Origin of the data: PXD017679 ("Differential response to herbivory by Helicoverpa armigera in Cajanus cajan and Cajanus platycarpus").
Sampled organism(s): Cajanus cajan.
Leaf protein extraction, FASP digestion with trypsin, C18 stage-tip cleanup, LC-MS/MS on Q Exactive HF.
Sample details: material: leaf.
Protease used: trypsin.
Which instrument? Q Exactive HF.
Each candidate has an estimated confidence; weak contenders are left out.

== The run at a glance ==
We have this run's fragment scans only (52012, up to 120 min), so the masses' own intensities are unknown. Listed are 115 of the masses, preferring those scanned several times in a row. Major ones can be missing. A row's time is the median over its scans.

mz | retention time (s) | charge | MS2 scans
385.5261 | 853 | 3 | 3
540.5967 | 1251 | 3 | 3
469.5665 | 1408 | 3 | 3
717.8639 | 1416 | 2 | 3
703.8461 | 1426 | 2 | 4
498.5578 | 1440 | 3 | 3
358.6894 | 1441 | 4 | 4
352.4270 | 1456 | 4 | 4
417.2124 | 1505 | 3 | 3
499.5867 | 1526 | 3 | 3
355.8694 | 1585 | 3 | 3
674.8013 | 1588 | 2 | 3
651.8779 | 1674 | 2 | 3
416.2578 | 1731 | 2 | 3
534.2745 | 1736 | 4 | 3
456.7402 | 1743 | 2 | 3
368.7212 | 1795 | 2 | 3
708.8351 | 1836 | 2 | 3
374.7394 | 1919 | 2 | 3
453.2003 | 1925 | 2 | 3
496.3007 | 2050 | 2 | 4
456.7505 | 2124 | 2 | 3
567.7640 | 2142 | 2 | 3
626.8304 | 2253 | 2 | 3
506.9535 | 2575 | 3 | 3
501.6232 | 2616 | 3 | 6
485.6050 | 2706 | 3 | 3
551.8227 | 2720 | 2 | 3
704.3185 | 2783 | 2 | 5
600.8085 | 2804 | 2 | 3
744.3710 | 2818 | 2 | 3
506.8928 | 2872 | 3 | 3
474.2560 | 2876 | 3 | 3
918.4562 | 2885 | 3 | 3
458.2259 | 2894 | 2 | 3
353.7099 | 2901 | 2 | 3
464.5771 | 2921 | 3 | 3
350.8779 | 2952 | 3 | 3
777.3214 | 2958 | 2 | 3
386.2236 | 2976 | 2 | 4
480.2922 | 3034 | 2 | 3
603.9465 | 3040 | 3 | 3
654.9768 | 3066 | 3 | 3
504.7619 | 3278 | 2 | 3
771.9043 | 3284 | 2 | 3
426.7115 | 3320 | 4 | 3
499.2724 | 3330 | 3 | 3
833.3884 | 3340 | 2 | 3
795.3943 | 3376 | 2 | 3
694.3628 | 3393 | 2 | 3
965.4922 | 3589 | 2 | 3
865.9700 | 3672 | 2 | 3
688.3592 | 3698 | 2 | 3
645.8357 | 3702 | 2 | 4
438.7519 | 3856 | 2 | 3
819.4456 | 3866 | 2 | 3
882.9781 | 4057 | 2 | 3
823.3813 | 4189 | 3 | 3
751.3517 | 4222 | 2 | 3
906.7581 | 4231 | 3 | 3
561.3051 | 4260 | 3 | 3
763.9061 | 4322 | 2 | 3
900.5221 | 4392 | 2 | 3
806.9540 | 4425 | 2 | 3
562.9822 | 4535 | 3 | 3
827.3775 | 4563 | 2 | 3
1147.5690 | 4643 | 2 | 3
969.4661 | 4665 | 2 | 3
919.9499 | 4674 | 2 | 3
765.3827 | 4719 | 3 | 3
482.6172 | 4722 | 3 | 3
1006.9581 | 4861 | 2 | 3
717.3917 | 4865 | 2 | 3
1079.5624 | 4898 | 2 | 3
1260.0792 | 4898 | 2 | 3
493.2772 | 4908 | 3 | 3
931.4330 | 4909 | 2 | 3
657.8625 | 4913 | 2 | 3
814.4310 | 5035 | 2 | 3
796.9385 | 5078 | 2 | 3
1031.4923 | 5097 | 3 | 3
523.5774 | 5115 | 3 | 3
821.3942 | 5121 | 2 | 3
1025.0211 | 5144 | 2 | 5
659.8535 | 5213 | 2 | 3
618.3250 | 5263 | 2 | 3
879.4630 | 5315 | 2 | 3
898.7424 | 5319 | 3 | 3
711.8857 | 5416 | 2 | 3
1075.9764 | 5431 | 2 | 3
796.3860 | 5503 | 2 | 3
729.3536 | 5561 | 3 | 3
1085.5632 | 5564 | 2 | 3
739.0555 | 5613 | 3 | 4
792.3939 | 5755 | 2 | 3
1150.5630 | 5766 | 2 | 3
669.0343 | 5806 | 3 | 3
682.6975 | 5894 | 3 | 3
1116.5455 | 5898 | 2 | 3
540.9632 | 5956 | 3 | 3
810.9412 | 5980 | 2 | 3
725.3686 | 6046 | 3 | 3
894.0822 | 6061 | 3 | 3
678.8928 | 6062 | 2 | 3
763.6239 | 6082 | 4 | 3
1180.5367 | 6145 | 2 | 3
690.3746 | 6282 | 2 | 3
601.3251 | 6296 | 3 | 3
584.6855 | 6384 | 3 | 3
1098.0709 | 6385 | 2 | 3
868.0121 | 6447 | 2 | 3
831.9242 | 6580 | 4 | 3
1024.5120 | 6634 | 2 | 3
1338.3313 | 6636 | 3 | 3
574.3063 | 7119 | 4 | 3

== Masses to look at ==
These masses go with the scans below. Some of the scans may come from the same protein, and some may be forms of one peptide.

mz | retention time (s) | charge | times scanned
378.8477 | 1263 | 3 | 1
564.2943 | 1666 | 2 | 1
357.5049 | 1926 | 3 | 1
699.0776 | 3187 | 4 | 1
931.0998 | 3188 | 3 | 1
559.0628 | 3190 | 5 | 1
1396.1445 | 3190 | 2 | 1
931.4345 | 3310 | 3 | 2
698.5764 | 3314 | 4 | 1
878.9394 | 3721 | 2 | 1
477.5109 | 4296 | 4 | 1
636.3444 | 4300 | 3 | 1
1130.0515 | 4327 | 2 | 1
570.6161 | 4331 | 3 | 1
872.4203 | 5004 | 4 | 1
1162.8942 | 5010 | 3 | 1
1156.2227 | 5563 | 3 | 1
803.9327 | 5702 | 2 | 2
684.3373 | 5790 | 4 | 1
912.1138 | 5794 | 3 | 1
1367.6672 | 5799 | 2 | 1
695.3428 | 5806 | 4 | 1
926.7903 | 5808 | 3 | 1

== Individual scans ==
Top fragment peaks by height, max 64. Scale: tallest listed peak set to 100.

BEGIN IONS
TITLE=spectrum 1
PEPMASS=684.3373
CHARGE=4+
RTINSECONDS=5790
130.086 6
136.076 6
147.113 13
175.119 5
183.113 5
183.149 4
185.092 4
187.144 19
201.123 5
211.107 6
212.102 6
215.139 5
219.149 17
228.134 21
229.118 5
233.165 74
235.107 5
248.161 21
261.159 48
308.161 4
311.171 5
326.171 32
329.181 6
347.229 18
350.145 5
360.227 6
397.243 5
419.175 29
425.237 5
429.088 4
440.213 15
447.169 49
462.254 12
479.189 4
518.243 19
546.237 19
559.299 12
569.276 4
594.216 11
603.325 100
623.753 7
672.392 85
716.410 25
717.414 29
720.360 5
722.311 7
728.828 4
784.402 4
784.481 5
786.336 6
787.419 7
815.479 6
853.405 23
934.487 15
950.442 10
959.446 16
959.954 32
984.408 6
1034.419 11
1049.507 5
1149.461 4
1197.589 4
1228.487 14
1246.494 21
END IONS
Ion assignments:
y1-NH3 130.086
y1 147.113
a2 233.165
y2 248.161
b2 261.159
int. VQT-H2O 311.171
int. IDP 326.171
int. VQT 329.181
y3 347.229
int. PDH 350.145
b3 360.227
int. PLDV 425.237
y4 462.254
int. PDHE 479.189
y14^3 569.276
int. PDHED 594.216
y6 672.392
y12^2 720.360
int. PDHEDK 722.311
y7 787.419
y14^2 853.405
y8 934.487
y16-H2O^2 950.442
y16^2 959.446
y16^2 13C 959.954
y9 1049.507
Sequence: LFVQTIDPDHEDKFDFDPLDVTK
Conf.: 99%
From: Catalase (KK1_030561, A0A151RZ96)

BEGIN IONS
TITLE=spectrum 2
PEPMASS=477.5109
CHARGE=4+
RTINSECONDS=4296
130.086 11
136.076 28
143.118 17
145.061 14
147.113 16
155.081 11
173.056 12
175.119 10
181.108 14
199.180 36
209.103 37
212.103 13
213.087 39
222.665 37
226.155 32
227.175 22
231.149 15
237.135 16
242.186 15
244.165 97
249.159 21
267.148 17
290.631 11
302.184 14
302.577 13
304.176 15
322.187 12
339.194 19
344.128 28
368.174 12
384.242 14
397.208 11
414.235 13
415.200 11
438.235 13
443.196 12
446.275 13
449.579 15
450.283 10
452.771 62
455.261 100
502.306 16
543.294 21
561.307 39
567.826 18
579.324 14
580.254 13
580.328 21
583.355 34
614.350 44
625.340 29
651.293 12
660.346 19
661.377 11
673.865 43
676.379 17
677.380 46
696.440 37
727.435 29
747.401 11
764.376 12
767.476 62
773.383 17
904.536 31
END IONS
Ion assignments:
y1-NH3 130.086
a2 145.061
y1 147.113
b2 173.056
int. HA-CO 181.108
int. HA 209.103
int. PN 212.103
int. PD 213.087
y2-H2O 226.155
int. VH 237.135
int. LK 242.186
y2 244.165
y8^3 302.184
int. HAL 322.187
int. PDM 344.128
int. MVH 368.174
y7^2 384.242
b4-NH3 397.208
b4 414.235
y4-NH3 438.235
int. PDMV 443.196
int. GLKF 446.275
y12^3 449.579
int. HALK 450.283
y8^2 452.771
y4 455.261
y9^2 502.306
b5-H2O 543.294
b5 561.307
y10^2 567.826
int. PDMVH 580.254
y5 583.355
y11^2 625.340
int. PDMVHA 651.293
y12^2 673.865
y6 696.440
y13^2 747.401
y7 767.476
b7 773.383
y8 904.536
Sequence: DGLKFPDMVHALKPNPK
Conf.: 99%
From: a variant or close relative of Catalase (KK1_030561, A0A151RZ96)

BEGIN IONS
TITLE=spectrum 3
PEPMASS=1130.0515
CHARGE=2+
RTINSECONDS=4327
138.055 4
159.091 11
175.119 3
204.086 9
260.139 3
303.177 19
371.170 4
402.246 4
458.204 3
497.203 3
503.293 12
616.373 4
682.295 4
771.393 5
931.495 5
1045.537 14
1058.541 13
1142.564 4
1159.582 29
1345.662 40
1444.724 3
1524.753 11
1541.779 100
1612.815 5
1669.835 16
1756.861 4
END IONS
Ion assignments:
imm W 159.091
y1 175.119
a2 260.139
y3 303.177
b3-H2O 371.170
y4 402.246
y5 503.293
y6 616.373
y14^2 771.393
y9 931.495
y10 1045.537
y11 1159.582
y12 1345.662
y13 1444.724
y14-NH3 1524.753
y14 1541.779
y15 1612.815
y16 1669.835
y17 1756.861
Sequence: WTTNSGAPVWNNNNSLTVGAR
Conf.: 99%
From: Catalase (KK1_030561, A0A151RZ96)

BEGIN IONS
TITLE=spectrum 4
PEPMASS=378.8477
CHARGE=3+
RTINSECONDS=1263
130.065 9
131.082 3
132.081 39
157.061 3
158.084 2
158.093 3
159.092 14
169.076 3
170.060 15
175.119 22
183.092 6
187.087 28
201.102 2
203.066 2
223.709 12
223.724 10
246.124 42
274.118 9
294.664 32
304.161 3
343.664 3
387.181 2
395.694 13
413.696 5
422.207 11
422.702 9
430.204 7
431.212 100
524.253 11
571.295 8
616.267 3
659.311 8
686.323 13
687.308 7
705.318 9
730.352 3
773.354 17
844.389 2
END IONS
Ion assignments:
y1-NH3 158.093
imm W 159.092
y1 175.119
int. SD 203.066
a2 246.124
b2 274.118
y4^2 294.664
y2 304.161
y5-NH3^2 343.664
y6-NH3^2 387.181
y6^2 395.694
y7-H2O^2 422.207
y7-NH3^2 422.702
int. ASDR 430.204
y7^2 431.212
y8^2 524.253
y4-NH3 571.295
y5-NH3 686.323
y6-NH3 773.354
y7-NH3 844.389
Sequence: SWASDRQER
Conf.: 99%
From: a variant or close relative of Catalase (KK1_030561, A0A151RZ96)

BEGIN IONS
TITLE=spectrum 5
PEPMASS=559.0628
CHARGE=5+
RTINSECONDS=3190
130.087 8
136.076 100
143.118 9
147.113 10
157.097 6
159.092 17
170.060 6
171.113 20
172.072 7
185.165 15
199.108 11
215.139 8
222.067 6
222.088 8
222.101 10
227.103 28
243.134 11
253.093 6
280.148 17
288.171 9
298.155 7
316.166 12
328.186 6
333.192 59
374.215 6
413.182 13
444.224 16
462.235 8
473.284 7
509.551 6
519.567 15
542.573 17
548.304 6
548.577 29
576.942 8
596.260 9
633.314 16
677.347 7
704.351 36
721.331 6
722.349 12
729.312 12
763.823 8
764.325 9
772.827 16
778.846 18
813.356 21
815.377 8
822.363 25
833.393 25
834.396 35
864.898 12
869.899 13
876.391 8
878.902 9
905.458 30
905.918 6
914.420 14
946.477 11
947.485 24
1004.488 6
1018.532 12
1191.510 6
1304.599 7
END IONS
Ion assignments:
y1-NH3 130.087
imm Y 136.076
y1 147.113
b2 157.097
imm W 159.092
int. GN 172.072
int. PE-CO 199.108
int. PE 227.103
int. HD 253.093
y4^2 280.148
y2-NH3 316.166
y2 333.192
int. PEW 413.182
y3-H2O 444.224
y3 462.235
b15^3 519.567
b16^3 548.577
b12^2 596.260
b14^2 721.331
y5 722.349
b15^2 778.846
b16-H2O^2 813.356
b16^2 822.363
b17-H2O^2 869.899
y7-NH3 876.391
b17^2 878.902
b18^2 914.420
b12 1191.510
b13 1304.599
Sequence: VGGSNHSHATQDLHDSIAAGNYPEWK
Conf.: 99%
From: Catalase (KK1_030561, A0A151RZ96)
Apparently also in the isolation window: VALEAC[Carbamidomethyl]VQAR [z=2] - b2 171.113, y3 374.215, y4 473.284, y5 633.314, y6 704.351, y7 833.393, y8 946.477

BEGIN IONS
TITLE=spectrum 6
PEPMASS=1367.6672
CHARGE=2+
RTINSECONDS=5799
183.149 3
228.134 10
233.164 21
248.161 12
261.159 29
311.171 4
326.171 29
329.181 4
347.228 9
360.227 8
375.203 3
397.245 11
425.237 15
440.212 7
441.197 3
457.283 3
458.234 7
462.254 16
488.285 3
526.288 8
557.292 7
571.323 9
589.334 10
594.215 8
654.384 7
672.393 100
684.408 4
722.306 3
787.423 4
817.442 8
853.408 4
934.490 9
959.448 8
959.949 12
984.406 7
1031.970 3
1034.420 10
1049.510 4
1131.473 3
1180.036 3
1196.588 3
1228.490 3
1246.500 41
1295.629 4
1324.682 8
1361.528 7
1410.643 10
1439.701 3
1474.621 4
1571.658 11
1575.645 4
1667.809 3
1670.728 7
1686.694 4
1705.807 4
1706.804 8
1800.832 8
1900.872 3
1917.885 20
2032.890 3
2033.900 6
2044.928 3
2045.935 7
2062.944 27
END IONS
Same neutral mass as scan 1, in a different charge state and at about the same time. Shared peaks include that scan's y3, y4, y6, y7, y8, y9, y14^2 and y16^2.
Ion assignments:
int. VQ 228.134
a2 233.164
y2 248.161
b2 261.159
int. VQT-H2O 311.171
int. IDP 326.171
int. VQT 329.181
y3 347.228
b3 360.227
int. FVQ 375.203
int. PLDV 425.237
int. IDPD 441.197
y4 462.254
b4 488.285
int. PLDVT 526.288
b5-H2O 571.323
b5 589.334
int. PDHED 594.215
y6-H2O 654.384
y6 672.393
b6-H2O 684.408
int. PDHEDK 722.306
y7 787.423
b7 817.442
y14^2 853.408
y8 934.490
y16^2 959.448
y16^2 13C 959.949
b17^2 1031.970
y9 1049.510
y10 1196.588
b11 1295.629
y11 1324.682
b12 1410.643
y12 1439.701
b14-H2O 1667.809
y14 1705.807
b15 1800.832
y16-NH3 1900.872
y16 1917.885
y17 2032.890
y17 13C 2033.900
b17-H2O 2044.928
b17-NH3 2045.935
b17 2062.944
Sequence: LFVQTIDPDHEDKFDFDPLDVTK
Conf.: 99%
From: Catalase (KK1_030561, A0A151RZ96)

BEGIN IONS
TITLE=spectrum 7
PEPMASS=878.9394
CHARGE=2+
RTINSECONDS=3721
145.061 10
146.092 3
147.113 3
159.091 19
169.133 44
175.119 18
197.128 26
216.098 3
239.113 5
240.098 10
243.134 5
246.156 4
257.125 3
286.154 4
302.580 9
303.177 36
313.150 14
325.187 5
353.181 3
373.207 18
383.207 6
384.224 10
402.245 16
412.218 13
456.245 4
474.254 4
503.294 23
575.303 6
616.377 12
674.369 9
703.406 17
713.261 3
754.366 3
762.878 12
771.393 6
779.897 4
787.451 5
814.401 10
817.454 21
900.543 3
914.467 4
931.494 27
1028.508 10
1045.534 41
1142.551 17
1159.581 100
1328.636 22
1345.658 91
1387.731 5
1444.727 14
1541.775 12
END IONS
Compared with scan 3, this peptide measures about 502.22 Da lighter. Shared peaks include scan 3's y6, y9, y10, y11, y12, y13, y14 and y14^2.
Ion assignments:
b2 145.061
imm W 159.091
int. PV-CO 169.133
y1 175.119
int. PV 197.128
b3 216.098
y2 246.156
y3-NH3 286.154
y3 303.177
b4 313.150
int. GAPV 325.187
int. PVW 383.207
a5 384.224
y4 402.245
b5 412.218
y5 503.294
y6 616.377
y7 703.406
y14-NH3^2 762.878
y14^2 771.393
y8 817.454
y9-NH3 914.467
y9 931.494
y10-NH3 1028.508
y10 1045.534
y11-NH3 1142.551
y11 1159.581
y12-NH3 1328.636
y12 1345.658
y13 1444.727
y14 1541.775
Sequence: SGAPVWNNNNSLTVGAR
Conf.: 99%
From: Catalase (KK1_030561, A0A151RZ96)

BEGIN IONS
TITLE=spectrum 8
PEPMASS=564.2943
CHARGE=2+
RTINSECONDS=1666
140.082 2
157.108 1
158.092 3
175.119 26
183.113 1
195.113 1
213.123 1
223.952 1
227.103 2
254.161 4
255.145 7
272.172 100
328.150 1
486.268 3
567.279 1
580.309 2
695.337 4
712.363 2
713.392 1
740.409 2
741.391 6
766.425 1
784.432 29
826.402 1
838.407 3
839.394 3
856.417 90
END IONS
Ion assignments:
y1-H2O 157.108
y1-NH3 158.092
y1 175.119
int. PE 227.103
y2-H2O 254.161
y2-NH3 255.145
y2 272.172
int. PET 328.150
int. TLRD 486.268
b6-H2O 567.279
int. PETLRD 712.363
a7 713.392
y6-NH3 740.409
b7 741.391
b8-H2O 838.407
b8-NH3 839.394
b8 856.417
Sequence: GSPETLRDPR
Conf.: 90%
From: Catalase (KK1_030561, A0A151RZ96)

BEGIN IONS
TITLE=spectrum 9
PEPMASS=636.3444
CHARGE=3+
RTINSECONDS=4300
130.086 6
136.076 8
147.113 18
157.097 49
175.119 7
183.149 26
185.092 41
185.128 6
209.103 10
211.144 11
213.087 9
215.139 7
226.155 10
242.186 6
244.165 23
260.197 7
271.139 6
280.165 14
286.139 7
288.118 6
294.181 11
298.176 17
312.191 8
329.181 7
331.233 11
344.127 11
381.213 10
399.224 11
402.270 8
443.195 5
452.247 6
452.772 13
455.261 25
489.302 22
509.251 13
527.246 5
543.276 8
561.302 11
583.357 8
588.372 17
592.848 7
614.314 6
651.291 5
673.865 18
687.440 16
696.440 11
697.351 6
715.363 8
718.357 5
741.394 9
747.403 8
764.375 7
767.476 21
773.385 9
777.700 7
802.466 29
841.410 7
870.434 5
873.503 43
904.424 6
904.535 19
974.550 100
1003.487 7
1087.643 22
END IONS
The same neutral mass as scan 2, at another charge and at about the same time. The peaks in common include that scan's y4, y5, y6, y7, y8, y8^2, y12^2 and y13^2.
Ion assignments:
y1-NH3 130.086
y1 147.113
y2-H2O 226.155
y2 244.165
b3 286.139
int. PDM 344.127
int. PDMV 443.195
y8^2 452.772
y4 455.261
b5 561.302
y5 583.357
int. PDMVHA 651.291
y12^2 673.865
y6 696.440
y13^2 747.403
y7 767.476
b7 773.385
b8 904.424
y8 904.535
b9 1003.487
Sequence: DGLKFPDMVHALKPNPK
Conf.: 99%
From: a variant or close relative of Catalase (KK1_030561, A0A151RZ96)

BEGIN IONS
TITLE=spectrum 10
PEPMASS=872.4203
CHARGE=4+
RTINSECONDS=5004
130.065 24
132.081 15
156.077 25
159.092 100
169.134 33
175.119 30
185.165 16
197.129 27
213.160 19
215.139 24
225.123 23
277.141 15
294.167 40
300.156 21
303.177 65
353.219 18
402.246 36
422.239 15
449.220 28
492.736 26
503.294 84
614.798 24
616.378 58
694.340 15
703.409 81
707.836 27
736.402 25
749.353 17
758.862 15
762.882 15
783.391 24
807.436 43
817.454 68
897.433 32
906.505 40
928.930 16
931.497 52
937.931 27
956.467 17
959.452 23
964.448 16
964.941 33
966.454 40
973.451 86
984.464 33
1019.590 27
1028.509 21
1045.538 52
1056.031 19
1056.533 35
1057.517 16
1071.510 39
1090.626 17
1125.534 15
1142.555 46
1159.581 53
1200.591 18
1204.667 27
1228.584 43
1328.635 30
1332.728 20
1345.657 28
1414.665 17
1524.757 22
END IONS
Against scan 3, this peptide measures about 1227.56 Da heavier. Shared peaks include scan 3's y3, y4, y5, y6, y9, y10, y11 and y12.
Ion assignments:
imm W 159.092
int. PV-CO 169.134
y1 175.119
int. PV 197.129
int. LT 215.139
b2-NH3 277.141
b2 294.167
y3 303.177
y4 402.246
b8^2 449.220
b9^2 492.736
y5 503.294
b11^2 614.798
y6 616.378
y7 703.409
b12^2 707.836
b13-H2O^2 749.353
y14-NH3^2 762.882
b7 783.391
y8 817.454
b8 897.433
b17-H2O^2 928.930
y9 931.497
b17^2 937.931
a9 956.467
b18-H2O^2 964.448
b18-NH3^2 964.941
b9-H2O 966.454
b18^2 973.451
b9 984.464
y10-NH3 1028.509
y10 1045.538
b20^2 1071.510
y11-NH3 1142.555
y11 1159.581
a11 1200.591
b11 1228.584
y12-NH3 1328.635
y12 1345.657
b12 1414.665
y14-NH3 1524.757
Sequence: HRPSSAFNSPFWTTNSGAPVWNNNNSLTVGAR
Conf.: 99%
From: Catalase (KK1_030561, A0A151RZ96)

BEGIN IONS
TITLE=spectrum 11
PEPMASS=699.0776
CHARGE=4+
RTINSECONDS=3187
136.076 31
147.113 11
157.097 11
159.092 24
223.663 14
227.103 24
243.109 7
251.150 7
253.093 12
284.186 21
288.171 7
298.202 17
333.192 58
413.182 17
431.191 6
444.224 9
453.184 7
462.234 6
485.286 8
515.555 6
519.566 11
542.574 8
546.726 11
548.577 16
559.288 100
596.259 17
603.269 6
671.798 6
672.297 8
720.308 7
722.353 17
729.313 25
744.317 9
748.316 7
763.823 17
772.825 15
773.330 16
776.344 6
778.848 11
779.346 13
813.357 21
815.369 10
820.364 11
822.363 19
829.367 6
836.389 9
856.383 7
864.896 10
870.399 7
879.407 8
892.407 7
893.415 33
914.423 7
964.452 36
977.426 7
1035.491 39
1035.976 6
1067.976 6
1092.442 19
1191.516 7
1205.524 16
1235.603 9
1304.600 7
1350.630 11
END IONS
Ion assignments:
imm Y 136.076
y1 147.113
b2 157.097
imm W 159.092
int. PE 227.103
int. AGN 243.109
int. LH 251.150
int. HD 253.093
y2 333.192
int. PEW 413.182
y3-H2O 444.224
y3 462.234
b15^3 519.566
b16^3 548.577
y4 559.288
b12^2 596.259
y5 722.353
b8 776.344
b15^2 778.848
b15^2 13C 779.346
b16-H2O^2 813.357
b24^3 820.364
b16^2 822.363
b9-H2O 829.367
y6 836.389
b17-NH3^2 870.399
y7 893.415
b18^2 914.423
y8 964.452
y9 1035.491
b12 1191.516
y11 1235.603
b13 1304.600
y12 1350.630
Sequence: VGGSNHSHATQDLHDSIAAGNYPEWK isolated at M+2
Conf.: 99%
From: Catalase (KK1_030561, A0A151RZ96)

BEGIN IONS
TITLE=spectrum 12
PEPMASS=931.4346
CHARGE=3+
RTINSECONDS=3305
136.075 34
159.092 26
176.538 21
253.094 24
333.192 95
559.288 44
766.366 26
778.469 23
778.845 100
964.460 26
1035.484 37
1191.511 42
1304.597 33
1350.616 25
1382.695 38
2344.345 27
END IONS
Ion assignments:
imm Y 136.075
imm W 159.092
int. HD 253.094
y2 333.192
y4 559.288
b15^2 778.845
y8 964.460
y9 1035.484
b12 1191.511
b13 1304.597
Sequence: VGGSNHSHATQDLHDSIAAGNYPEWK isolated at M+1
Conf.: 90%
From: Catalase (KK1_030561, A0A151RZ96)

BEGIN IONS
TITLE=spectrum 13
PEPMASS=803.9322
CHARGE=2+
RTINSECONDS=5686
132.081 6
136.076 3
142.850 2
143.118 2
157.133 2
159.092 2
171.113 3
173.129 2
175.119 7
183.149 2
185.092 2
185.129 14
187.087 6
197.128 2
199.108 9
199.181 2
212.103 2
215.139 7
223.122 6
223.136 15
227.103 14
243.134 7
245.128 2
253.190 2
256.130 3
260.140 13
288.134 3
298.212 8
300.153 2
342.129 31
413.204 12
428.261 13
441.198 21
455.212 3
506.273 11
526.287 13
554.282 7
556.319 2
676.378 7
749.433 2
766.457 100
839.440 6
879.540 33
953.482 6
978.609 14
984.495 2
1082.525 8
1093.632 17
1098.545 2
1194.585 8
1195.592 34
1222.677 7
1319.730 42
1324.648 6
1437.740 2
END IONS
Ion assignments:
imm W 159.092
y1 175.119
int. PV 197.128
int. PE-CO 199.108
int. PE 227.103
a2 260.140
b2 288.134
int. PED 342.129
y4 428.261
int. PEDV 441.198
int. PEDVL 554.282
y5 556.319
y7-NH3 749.433
y7 766.457
y8 879.540
y9 978.609
y10 1093.632
y11 1222.677
y12 1319.730
Sequence: TWPEDVLPLQPVGR
Conf.: 99%
From: a variant or close relative of Catalase (KK1_030561, A0A151RZ96)
Apparently also in the isolation window: AVIELENYGLPFSR [z=2] - b2 171.113, y4 506.273, y6 676.378, y7 839.440, y8 953.482, y9 1082.525, y11 1324.648, y12 1437.740

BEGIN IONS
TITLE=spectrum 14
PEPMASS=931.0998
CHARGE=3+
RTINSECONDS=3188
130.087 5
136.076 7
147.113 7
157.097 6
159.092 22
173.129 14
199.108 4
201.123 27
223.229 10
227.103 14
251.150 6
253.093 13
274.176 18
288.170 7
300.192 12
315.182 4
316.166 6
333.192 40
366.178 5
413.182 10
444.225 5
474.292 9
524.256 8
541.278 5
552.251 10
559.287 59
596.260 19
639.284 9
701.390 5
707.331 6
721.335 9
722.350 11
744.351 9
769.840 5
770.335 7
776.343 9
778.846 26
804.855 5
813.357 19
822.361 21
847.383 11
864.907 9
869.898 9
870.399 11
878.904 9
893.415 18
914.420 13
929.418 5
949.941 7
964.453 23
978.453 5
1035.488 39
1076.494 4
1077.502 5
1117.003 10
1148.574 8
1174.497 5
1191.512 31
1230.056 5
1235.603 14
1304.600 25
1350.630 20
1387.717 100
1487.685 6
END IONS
The same neutral mass as scan 5, in a different charge state and at about the same time. The peaks in common include that scan's b14^2, b15^2, b16^2, b17^2, b18^2, y1, y2 and y5.
Ion assignments:
y1-NH3 130.087
imm Y 136.076
y1 147.113
b2 157.097
imm W 159.092
int. SI-CO 173.129
int. PE-CO 199.108
int. SI 201.123
int. PE 227.103
int. LH 251.150
int. HD 253.093
y2-H2O 315.182
y2-NH3 316.166
y2 333.192
int. DLH 366.178
int. PEW 413.182
y3-H2O 444.225
a6 524.256
y4-H2O 541.278
b6 552.251
y4 559.287
b12^2 596.260
b7 639.284
b14^2 721.335
y5 722.350
y13^2 744.351
b15-H2O^2 769.840
b15-NH3^2 770.335
b8 776.343
b15^2 778.846
b16-H2O^2 813.357
b16^2 822.361
b9 847.383
b17-H2O^2 869.898
b17-H2O^2 13C 870.399
b17^2 878.904
y7 893.415
b18^2 914.420
b19^2 949.941
y8 964.453
b20^2 978.453
y9 1035.488
b11 1076.494
b11 13C 1077.502
b22^2 1117.003
y10 1148.574
b12-NH3 1174.497
b12 1191.512
b24^2 1230.056
y11 1235.603
b13 1304.600
y12 1350.630
y13 1487.685
Sequence: VGGSNHSHATQDLHDSIAAGNYPEWK
Conf.: 99%
From: Catalase (KK1_030561, A0A151RZ96)

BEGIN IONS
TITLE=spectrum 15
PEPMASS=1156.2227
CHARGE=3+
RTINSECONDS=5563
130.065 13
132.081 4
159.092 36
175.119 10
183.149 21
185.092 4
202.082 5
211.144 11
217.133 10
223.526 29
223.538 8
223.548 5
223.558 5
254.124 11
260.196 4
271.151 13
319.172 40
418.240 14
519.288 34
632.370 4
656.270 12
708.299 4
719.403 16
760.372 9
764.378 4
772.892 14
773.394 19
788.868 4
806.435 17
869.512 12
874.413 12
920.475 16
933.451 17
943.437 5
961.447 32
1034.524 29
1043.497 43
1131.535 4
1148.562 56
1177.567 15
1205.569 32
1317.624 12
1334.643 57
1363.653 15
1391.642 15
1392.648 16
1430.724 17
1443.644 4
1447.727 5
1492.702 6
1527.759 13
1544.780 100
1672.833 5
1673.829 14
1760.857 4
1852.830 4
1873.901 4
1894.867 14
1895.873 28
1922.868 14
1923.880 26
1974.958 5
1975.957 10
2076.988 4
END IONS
Ion assignments:
imm W 159.092
y1 175.119
int. PI-CO 183.149
int. PS 185.092
int. NS 202.082
int. PI 211.144
b2-NH3 254.124
b2 271.151
y3 319.172
y4 418.240
y5 519.288
y6 632.370
y7 719.403
b7 760.372
y14-NH3^2 764.378
y14^2 772.892
y14^2 13C 773.394
b14-NH3^2 788.868
y8 806.435
b8 874.413
y9 920.475
a9 933.451
b9-H2O 943.437
b9 961.447
y10 1034.524
y11 1148.562
a11 1177.567
b11 1205.569
y12-NH3 1317.624
y12 1334.643
a12 1363.653
b12 1391.642
b12 13C 1392.648
y13 1447.727
b13 1492.702
y14-NH3 1527.759
y14 1544.780
y16 1672.833
y18 1873.901
a18 1894.867
a18 13C 1895.873
b18 1922.868
b18 13C 1923.880
y19 1974.958
y19 13C 1975.957
Sequence: NRPSSAFNSPFWTTNSGAPIWNNNSSLTVGSR
Conf.: 99%
From: a variant or close relative of Catalase (KK1_030561, A0A151RZ96)

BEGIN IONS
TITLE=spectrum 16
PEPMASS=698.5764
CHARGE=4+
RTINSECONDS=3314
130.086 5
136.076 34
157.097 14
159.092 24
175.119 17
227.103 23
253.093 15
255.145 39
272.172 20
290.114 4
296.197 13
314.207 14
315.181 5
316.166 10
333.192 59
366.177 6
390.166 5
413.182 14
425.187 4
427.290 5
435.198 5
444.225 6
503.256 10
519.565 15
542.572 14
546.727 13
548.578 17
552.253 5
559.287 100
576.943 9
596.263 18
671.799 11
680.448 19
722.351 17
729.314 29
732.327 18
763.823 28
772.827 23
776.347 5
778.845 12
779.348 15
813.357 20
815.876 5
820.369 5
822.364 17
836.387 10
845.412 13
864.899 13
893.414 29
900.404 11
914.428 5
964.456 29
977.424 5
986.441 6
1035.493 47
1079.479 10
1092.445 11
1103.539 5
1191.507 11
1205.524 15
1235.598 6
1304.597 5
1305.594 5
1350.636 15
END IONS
Same neutral mass as scan 14, in a different charge state, but 2 min later. The peaks in common include that scan's y2, y4, y5, y7, y8, y9, y11 and y12.
Ion assignments:
y1-NH3 130.086
imm Y 136.076
b2 157.097
imm W 159.092
int. PE 227.103
int. HD 253.093
y2-H2O 315.181
y2-NH3 316.166
y2 333.192
int. DLH 366.177
int. YPE 390.166
int. PEW 413.182
y3-H2O 444.225
b15^3 519.565
b16^3 548.578
b6 552.253
y4 559.287
b12^2 596.263
y5 722.351
b8 776.347
b15^2 778.845
b15^2 13C 779.348
b16-H2O^2 813.357
b24^3 820.369
b16^2 822.364
y6 836.387
y7 893.414
b18^2 914.428
y8 964.456
y9 1035.493
b12 1191.507
y11 1235.598
b13 1304.597
b13 13C 1305.594
y12 1350.636
Sequence: VGGSNHSHATQDLHDSIAAGNYPEWK
Conf.: 99%
From: Catalase (KK1_030561, A0A151RZ96)

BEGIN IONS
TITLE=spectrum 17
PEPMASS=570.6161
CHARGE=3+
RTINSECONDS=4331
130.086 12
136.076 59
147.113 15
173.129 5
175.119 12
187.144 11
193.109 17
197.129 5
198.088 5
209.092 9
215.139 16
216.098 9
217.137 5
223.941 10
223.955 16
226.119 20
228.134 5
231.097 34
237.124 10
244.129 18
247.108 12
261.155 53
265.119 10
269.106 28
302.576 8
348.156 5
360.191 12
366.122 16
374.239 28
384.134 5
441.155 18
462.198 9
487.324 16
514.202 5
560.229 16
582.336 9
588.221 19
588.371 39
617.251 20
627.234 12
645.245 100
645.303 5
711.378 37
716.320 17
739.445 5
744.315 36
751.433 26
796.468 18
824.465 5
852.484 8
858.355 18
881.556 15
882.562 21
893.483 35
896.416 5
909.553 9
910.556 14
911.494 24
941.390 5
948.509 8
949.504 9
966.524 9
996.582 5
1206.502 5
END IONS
Ion assignments:
y1-NH3 130.086
imm Y 136.076
y1 147.113
int. TL-CO 187.144
int. TL-H2O 197.129
int. NT-H2O 198.088
int. TL 215.139
int. NT 216.098
int. IN 228.134
int. TY-CO 237.124
y2-NH3 244.129
int. TY-H2O 247.108
y2 261.155
int. TY 265.119
b2 269.106
b3-H2O 366.122
y3 374.239
b3 384.134
b4 441.155
y4 487.324
a5 560.229
b5 588.221
y5 588.371
a6 617.251
b6-H2O 627.234
b6 645.245
a7 716.320
b7 744.315
y6 751.433
y7 852.484
b8 858.355
b9-H2O 941.390
y8-H2O 948.509
y8-NH3 949.504
y8 966.524
Sequence: HMDGFGVNTYTLINK
Conf.: 99%
From: Catalase (KK1_030561, A0A151RZ96)

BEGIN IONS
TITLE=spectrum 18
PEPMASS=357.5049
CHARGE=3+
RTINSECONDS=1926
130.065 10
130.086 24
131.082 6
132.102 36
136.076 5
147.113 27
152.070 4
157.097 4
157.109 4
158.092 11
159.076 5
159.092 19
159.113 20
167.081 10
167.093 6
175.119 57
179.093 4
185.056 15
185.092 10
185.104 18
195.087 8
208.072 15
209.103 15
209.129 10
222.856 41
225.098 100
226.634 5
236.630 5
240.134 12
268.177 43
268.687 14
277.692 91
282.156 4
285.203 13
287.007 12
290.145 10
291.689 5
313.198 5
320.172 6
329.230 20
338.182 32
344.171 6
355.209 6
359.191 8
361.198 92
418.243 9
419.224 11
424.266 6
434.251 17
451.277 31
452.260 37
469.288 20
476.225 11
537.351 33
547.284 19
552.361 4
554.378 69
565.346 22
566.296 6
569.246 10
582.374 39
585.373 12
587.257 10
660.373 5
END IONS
Ion assignments:
y1-H2O 157.109
y1-NH3 158.092
imm W 159.092
y1 175.119
b2 225.098
b3-H2O 320.172
b3 338.182
y2-NH3 344.171
y2 361.198
y3 476.225
y4-H2O 587.257
Sequence: SHIQEDWR
Conf.: 85%
From: Catalase (KK1_030561, A0A151RZ96) (or a close relative)

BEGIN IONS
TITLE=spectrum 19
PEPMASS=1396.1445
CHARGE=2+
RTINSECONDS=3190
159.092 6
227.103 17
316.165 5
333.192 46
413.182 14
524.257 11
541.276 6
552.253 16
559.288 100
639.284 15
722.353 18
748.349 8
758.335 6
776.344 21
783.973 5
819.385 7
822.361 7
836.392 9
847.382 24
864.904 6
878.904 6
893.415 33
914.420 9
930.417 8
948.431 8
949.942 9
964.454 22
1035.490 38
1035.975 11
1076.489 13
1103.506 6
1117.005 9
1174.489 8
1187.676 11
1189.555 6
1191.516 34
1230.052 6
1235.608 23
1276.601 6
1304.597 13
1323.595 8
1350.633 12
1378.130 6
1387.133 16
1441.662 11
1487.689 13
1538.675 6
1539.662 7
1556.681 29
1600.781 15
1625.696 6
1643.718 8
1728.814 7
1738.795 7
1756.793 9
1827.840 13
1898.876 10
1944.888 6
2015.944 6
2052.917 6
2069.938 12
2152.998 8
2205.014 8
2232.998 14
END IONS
Same neutral mass as scan 16, in a different charge state, but 2 min earlier. Recurring here: scan 16's y4, y5, y6, y7, y8, y9, y11 and y12.
Ion assignments:
imm W 159.092
int. PE 227.103
y2-NH3 316.165
y2 333.192
int. PEW 413.182
a6 524.257
y4-H2O 541.276
b6 552.253
y4 559.288
b7 639.284
y5 722.353
a8 748.349
b8-H2O 758.335
b8 776.344
a9 819.385
b16^2 822.361
y6 836.392
b9 847.382
b17^2 878.904
y7 893.415
b18^2 914.420
b10-H2O 930.417
b10 948.431
b19^2 949.942
y8 964.454
y9 1035.490
b11 1076.489
b22^2 1117.005
b12-NH3 1174.489
b12 1191.516
b24^2 1230.052
y11 1235.608
a13 1276.601
b13 1304.597
y12 1350.633
p-H2O^2 1387.133
b14 1441.662
y13 1487.689
b15-H2O 1538.675
b15-NH3 1539.662
b15 1556.681
y14 1600.781
b16-H2O 1625.696
b16 1643.718
a17 1728.814
b17-H2O 1738.795
b17 1756.793
b18 1827.840
b19 1898.876
y18 2015.944
b21-NH3 2052.917
b21 2069.938
y19 2152.998
a22 2205.014
b22 2232.998
Sequence: VGGSNHSHATQDLHDSIAAGNYPEWK
Conf.: 99%
From: Catalase (KK1_030561, A0A151RZ96)

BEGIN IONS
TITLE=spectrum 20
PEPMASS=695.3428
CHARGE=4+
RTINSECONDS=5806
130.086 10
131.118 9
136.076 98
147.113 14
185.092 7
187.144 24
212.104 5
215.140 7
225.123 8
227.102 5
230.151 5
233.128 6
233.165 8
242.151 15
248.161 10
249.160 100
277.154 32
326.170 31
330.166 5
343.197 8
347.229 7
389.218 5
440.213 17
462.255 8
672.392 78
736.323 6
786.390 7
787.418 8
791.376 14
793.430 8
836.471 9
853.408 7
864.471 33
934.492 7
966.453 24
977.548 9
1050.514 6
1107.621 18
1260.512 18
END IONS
Ion assignments:
y1-NH3 130.086
imm Y 136.076
y1 147.113
int. TL-CO 187.144
int. TL 215.140
int. PE 227.102
y2-H2O 230.151
int. IQ 242.151
y2 248.161
a2 249.160
b2 277.154
int. LDP 326.170
int. TLD 330.166
int. IQT 343.197
y3 347.229
y4 462.255
y6 672.392
int. PEHEDK 736.323
y7 787.418
y14^2 853.408
y8 934.492
y16^2 966.453
Sequence: LYIQTLDPEHEDKFDFDPLDVTK
Conf.: 90%
From: a variant or close relative of Catalase (KK1_030561, A0A151RZ96)

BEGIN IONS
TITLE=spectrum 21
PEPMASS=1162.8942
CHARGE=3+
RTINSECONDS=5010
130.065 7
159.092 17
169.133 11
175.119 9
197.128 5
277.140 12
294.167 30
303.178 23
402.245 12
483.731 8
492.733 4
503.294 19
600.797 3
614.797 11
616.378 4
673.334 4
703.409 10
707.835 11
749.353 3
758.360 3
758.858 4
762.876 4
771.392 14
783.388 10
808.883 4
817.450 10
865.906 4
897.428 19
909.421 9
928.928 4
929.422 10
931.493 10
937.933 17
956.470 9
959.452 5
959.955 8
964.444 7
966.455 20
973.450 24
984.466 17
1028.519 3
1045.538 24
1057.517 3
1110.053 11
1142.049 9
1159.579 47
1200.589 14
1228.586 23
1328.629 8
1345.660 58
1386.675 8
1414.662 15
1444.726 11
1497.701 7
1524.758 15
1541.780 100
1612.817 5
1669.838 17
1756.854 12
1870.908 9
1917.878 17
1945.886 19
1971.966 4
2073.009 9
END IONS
Same neutral mass as scan 10, at another charge and at about the same time. The peaks in common include that scan's y5, y6, y7, y8, y9, y10, y11 and y12.
Ion assignments:
imm W 159.092
int. PV-CO 169.133
y1 175.119
int. PV 197.128
b2-NH3 277.140
b2 294.167
y3 303.178
y4 402.245
b9-H2O^2 483.731
b9^2 492.733
y5 503.294
b11^2 614.797
y6 616.378
y12^2 673.334
y7 703.409
b12^2 707.835
b13-H2O^2 749.353
b13^2 758.360
b13^2 13C 758.858
y14-NH3^2 762.876
y14^2 771.392
b7 783.388
b14^2 808.883
y8 817.450
b15^2 865.906
b8 897.428
b16^2 909.421
b17-H2O^2 928.928
b17-NH3^2 929.422
y9 931.493
b17^2 937.933
a9 956.470
b18-H2O^2 964.444
b9-H2O 966.455
b18^2 973.450
b9 984.466
y10-NH3 1028.519
y10 1045.538
y11 1159.579
a11 1200.589
b11 1228.586
y12-NH3 1328.629
y12 1345.660
a12 1386.675
b12 1414.662
y13 1444.726
b13-H2O 1497.701
y14-NH3 1524.758
y14 1541.780
y15 1612.817
y16 1669.838
y18 1870.908
b18 1945.886
y19 1971.966
y20 2073.009
Sequence: HRPSSAFNSPFWTTNSGAPVWNNNNSLTVGAR
Conf.: 99%
From: Catalase (KK1_030561, A0A151RZ96)

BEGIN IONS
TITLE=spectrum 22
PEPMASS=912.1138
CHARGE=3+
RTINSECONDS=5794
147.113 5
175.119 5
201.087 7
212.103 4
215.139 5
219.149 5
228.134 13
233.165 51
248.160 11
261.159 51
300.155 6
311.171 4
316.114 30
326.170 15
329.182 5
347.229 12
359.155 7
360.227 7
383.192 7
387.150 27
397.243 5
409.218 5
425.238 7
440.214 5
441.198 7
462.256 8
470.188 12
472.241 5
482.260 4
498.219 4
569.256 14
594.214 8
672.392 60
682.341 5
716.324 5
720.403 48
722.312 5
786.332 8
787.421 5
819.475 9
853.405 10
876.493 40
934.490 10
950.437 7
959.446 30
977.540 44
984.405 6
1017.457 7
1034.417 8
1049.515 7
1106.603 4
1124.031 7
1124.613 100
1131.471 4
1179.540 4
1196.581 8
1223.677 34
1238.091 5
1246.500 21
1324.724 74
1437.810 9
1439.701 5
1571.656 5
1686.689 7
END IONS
Same neutral mass as scan 6, in a different charge state and at about the same time. Recurring here: that scan's y6, y7, y8, y9, y10, y12, y14^2 and y16^2.
Ion assignments:
y1 147.113
a2 233.165
y2 248.160
b2 261.159
int. VQT-H2O 311.171
int. IDP 326.170
int. VQT 329.182
y3 347.229
b3 360.227
int. PLDV 425.238
int. IDPD 441.198
y4 462.256
int. PDHED 594.214
y6 672.392
int. PDHEDK 722.312
y7 787.421
y14^2 853.405
y8 934.490
y16-H2O^2 950.437
y16^2 959.446
y9 1049.515
y19^2 1124.031
y10 1196.581
y12 1439.701
Sequence: LFVQTIDPDHEDKFDFDPLDVTK
Conf.: 99%
From: Catalase (KK1_030561, A0A151RZ96)

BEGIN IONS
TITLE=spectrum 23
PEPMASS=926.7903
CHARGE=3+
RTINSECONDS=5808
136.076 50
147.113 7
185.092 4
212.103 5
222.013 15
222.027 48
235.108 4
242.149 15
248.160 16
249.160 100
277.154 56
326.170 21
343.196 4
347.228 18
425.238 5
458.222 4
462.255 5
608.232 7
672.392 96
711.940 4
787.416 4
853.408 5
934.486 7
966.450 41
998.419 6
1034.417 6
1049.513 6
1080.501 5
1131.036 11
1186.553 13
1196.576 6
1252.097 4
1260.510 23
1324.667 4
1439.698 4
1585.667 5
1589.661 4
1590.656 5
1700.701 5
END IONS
The same neutral mass as scan 20, in a different charge state and at about the same time. The peaks in common include that scan's y2, y3, y4, y6, y7, y8, y14^2 and y16^2.
Ion assignments:
imm Y 136.076
y1 147.113
int. IQ 242.149
y2 248.160
a2 249.160
b2 277.154
int. LDP 326.170
int. IQT 343.196
y3 347.228
int. PLDV 425.238
int. QTLD 458.222
y4 462.255
int. PEHED 608.232
y6 672.392
y7 787.416
y14^2 853.408
y8 934.486
y16^2 966.450
y9 1049.513
y18^2 1080.501
y19^2 1131.036
y20-NH3^2 1186.553
y10 1196.576
y11 1324.667
y12 1439.698
Sequence: LYIQTLDPEHEDKFDFDPLDVTK
Conf.: 99%
From: a variant or close relative of Catalase (KK1_030561, A0A151RZ96)

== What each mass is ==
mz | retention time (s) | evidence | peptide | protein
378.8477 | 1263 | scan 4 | SWASDRQER | a variant or close relative of Catalase (A0A151RZ96)
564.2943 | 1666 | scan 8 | GSPETLRDPR | Catalase (A0A151RZ96)
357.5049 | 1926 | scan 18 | SHIQEDWR | Catalase (A0A151RZ96) (or a close relative)
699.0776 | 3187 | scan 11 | VGGSNHSHATQDLHDSIAAGNYPEWK isolated at M+2 | Catalase (A0A151RZ96)
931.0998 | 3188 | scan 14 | VGGSNHSHATQDLHDSIAAGNYPEWK | Catalase (A0A151RZ96)
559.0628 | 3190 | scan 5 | VGGSNHSHATQDLHDSIAAGNYPEWK | Catalase (A0A151RZ96)
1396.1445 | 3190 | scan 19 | VGGSNHSHATQDLHDSIAAGNYPEWK | Catalase (A0A151RZ96)
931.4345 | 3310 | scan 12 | VGGSNHSHATQDLHDSIAAGNYPEWK isolated at M+1 | Catalase (A0A151RZ96)
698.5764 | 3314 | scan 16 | VGGSNHSHATQDLHDSIAAGNYPEWK | Catalase (A0A151RZ96)
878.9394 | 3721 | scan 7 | SGAPVWNNNNSLTVGAR | Catalase (A0A151RZ96)
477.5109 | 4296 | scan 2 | DGLKFPDMVHALKPNPK | a variant or close relative of Catalase (A0A151RZ96)
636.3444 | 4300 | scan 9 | DGLKFPDMVHALKPNPK | a variant or close relative of Catalase (A0A151RZ96)
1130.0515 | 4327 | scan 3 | WTTNSGAPVWNNNNSLTVGAR | Catalase (A0A151RZ96)
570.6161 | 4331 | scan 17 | HMDGFGVNTYTLINK | Catalase (A0A151RZ96)
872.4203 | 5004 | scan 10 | HRPSSAFNSPFWTTNSGAPVWNNNNSLTVGAR | Catalase (A0A151RZ96)
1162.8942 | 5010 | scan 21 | HRPSSAFNSPFWTTNSGAPVWNNNNSLTVGAR | Catalase (A0A151RZ96)
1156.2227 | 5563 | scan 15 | NRPSSAFNSPFWTTNSGAPIWNNNSSLTVGSR | a variant or close relative of Catalase (A0A151RZ96)
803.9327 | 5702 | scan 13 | TWPEDVLPLQPVGR | a variant or close relative of Catalase (A0A151RZ96)
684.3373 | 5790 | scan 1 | LFVQTIDPDHEDKFDFDPLDVTK | Catalase (A0A151RZ96)
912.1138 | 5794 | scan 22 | LFVQTIDPDHEDKFDFDPLDVTK | Catalase (A0A151RZ96)
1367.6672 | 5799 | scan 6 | LFVQTIDPDHEDKFDFDPLDVTK | Catalase (A0A151RZ96)
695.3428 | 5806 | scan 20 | LYIQTLDPEHEDKFDFDPLDVTK | a variant or close relative of Catalase (A0A151RZ96)
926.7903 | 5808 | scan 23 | LYIQTLDPEHEDKFDFDPLDVTK | a variant or close relative of Catalase (A0A151RZ96)

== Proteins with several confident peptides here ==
- Scans 1, 2, 3, 4, 5, 6, 7, 8, 9, 10, 11, 12, 13, 14, 15, 16, 17, 18, 19, 20, 21, 22 and 23: 13 peptides of Catalase (KK1_030561, A0A151RZ96) or of its close relatives.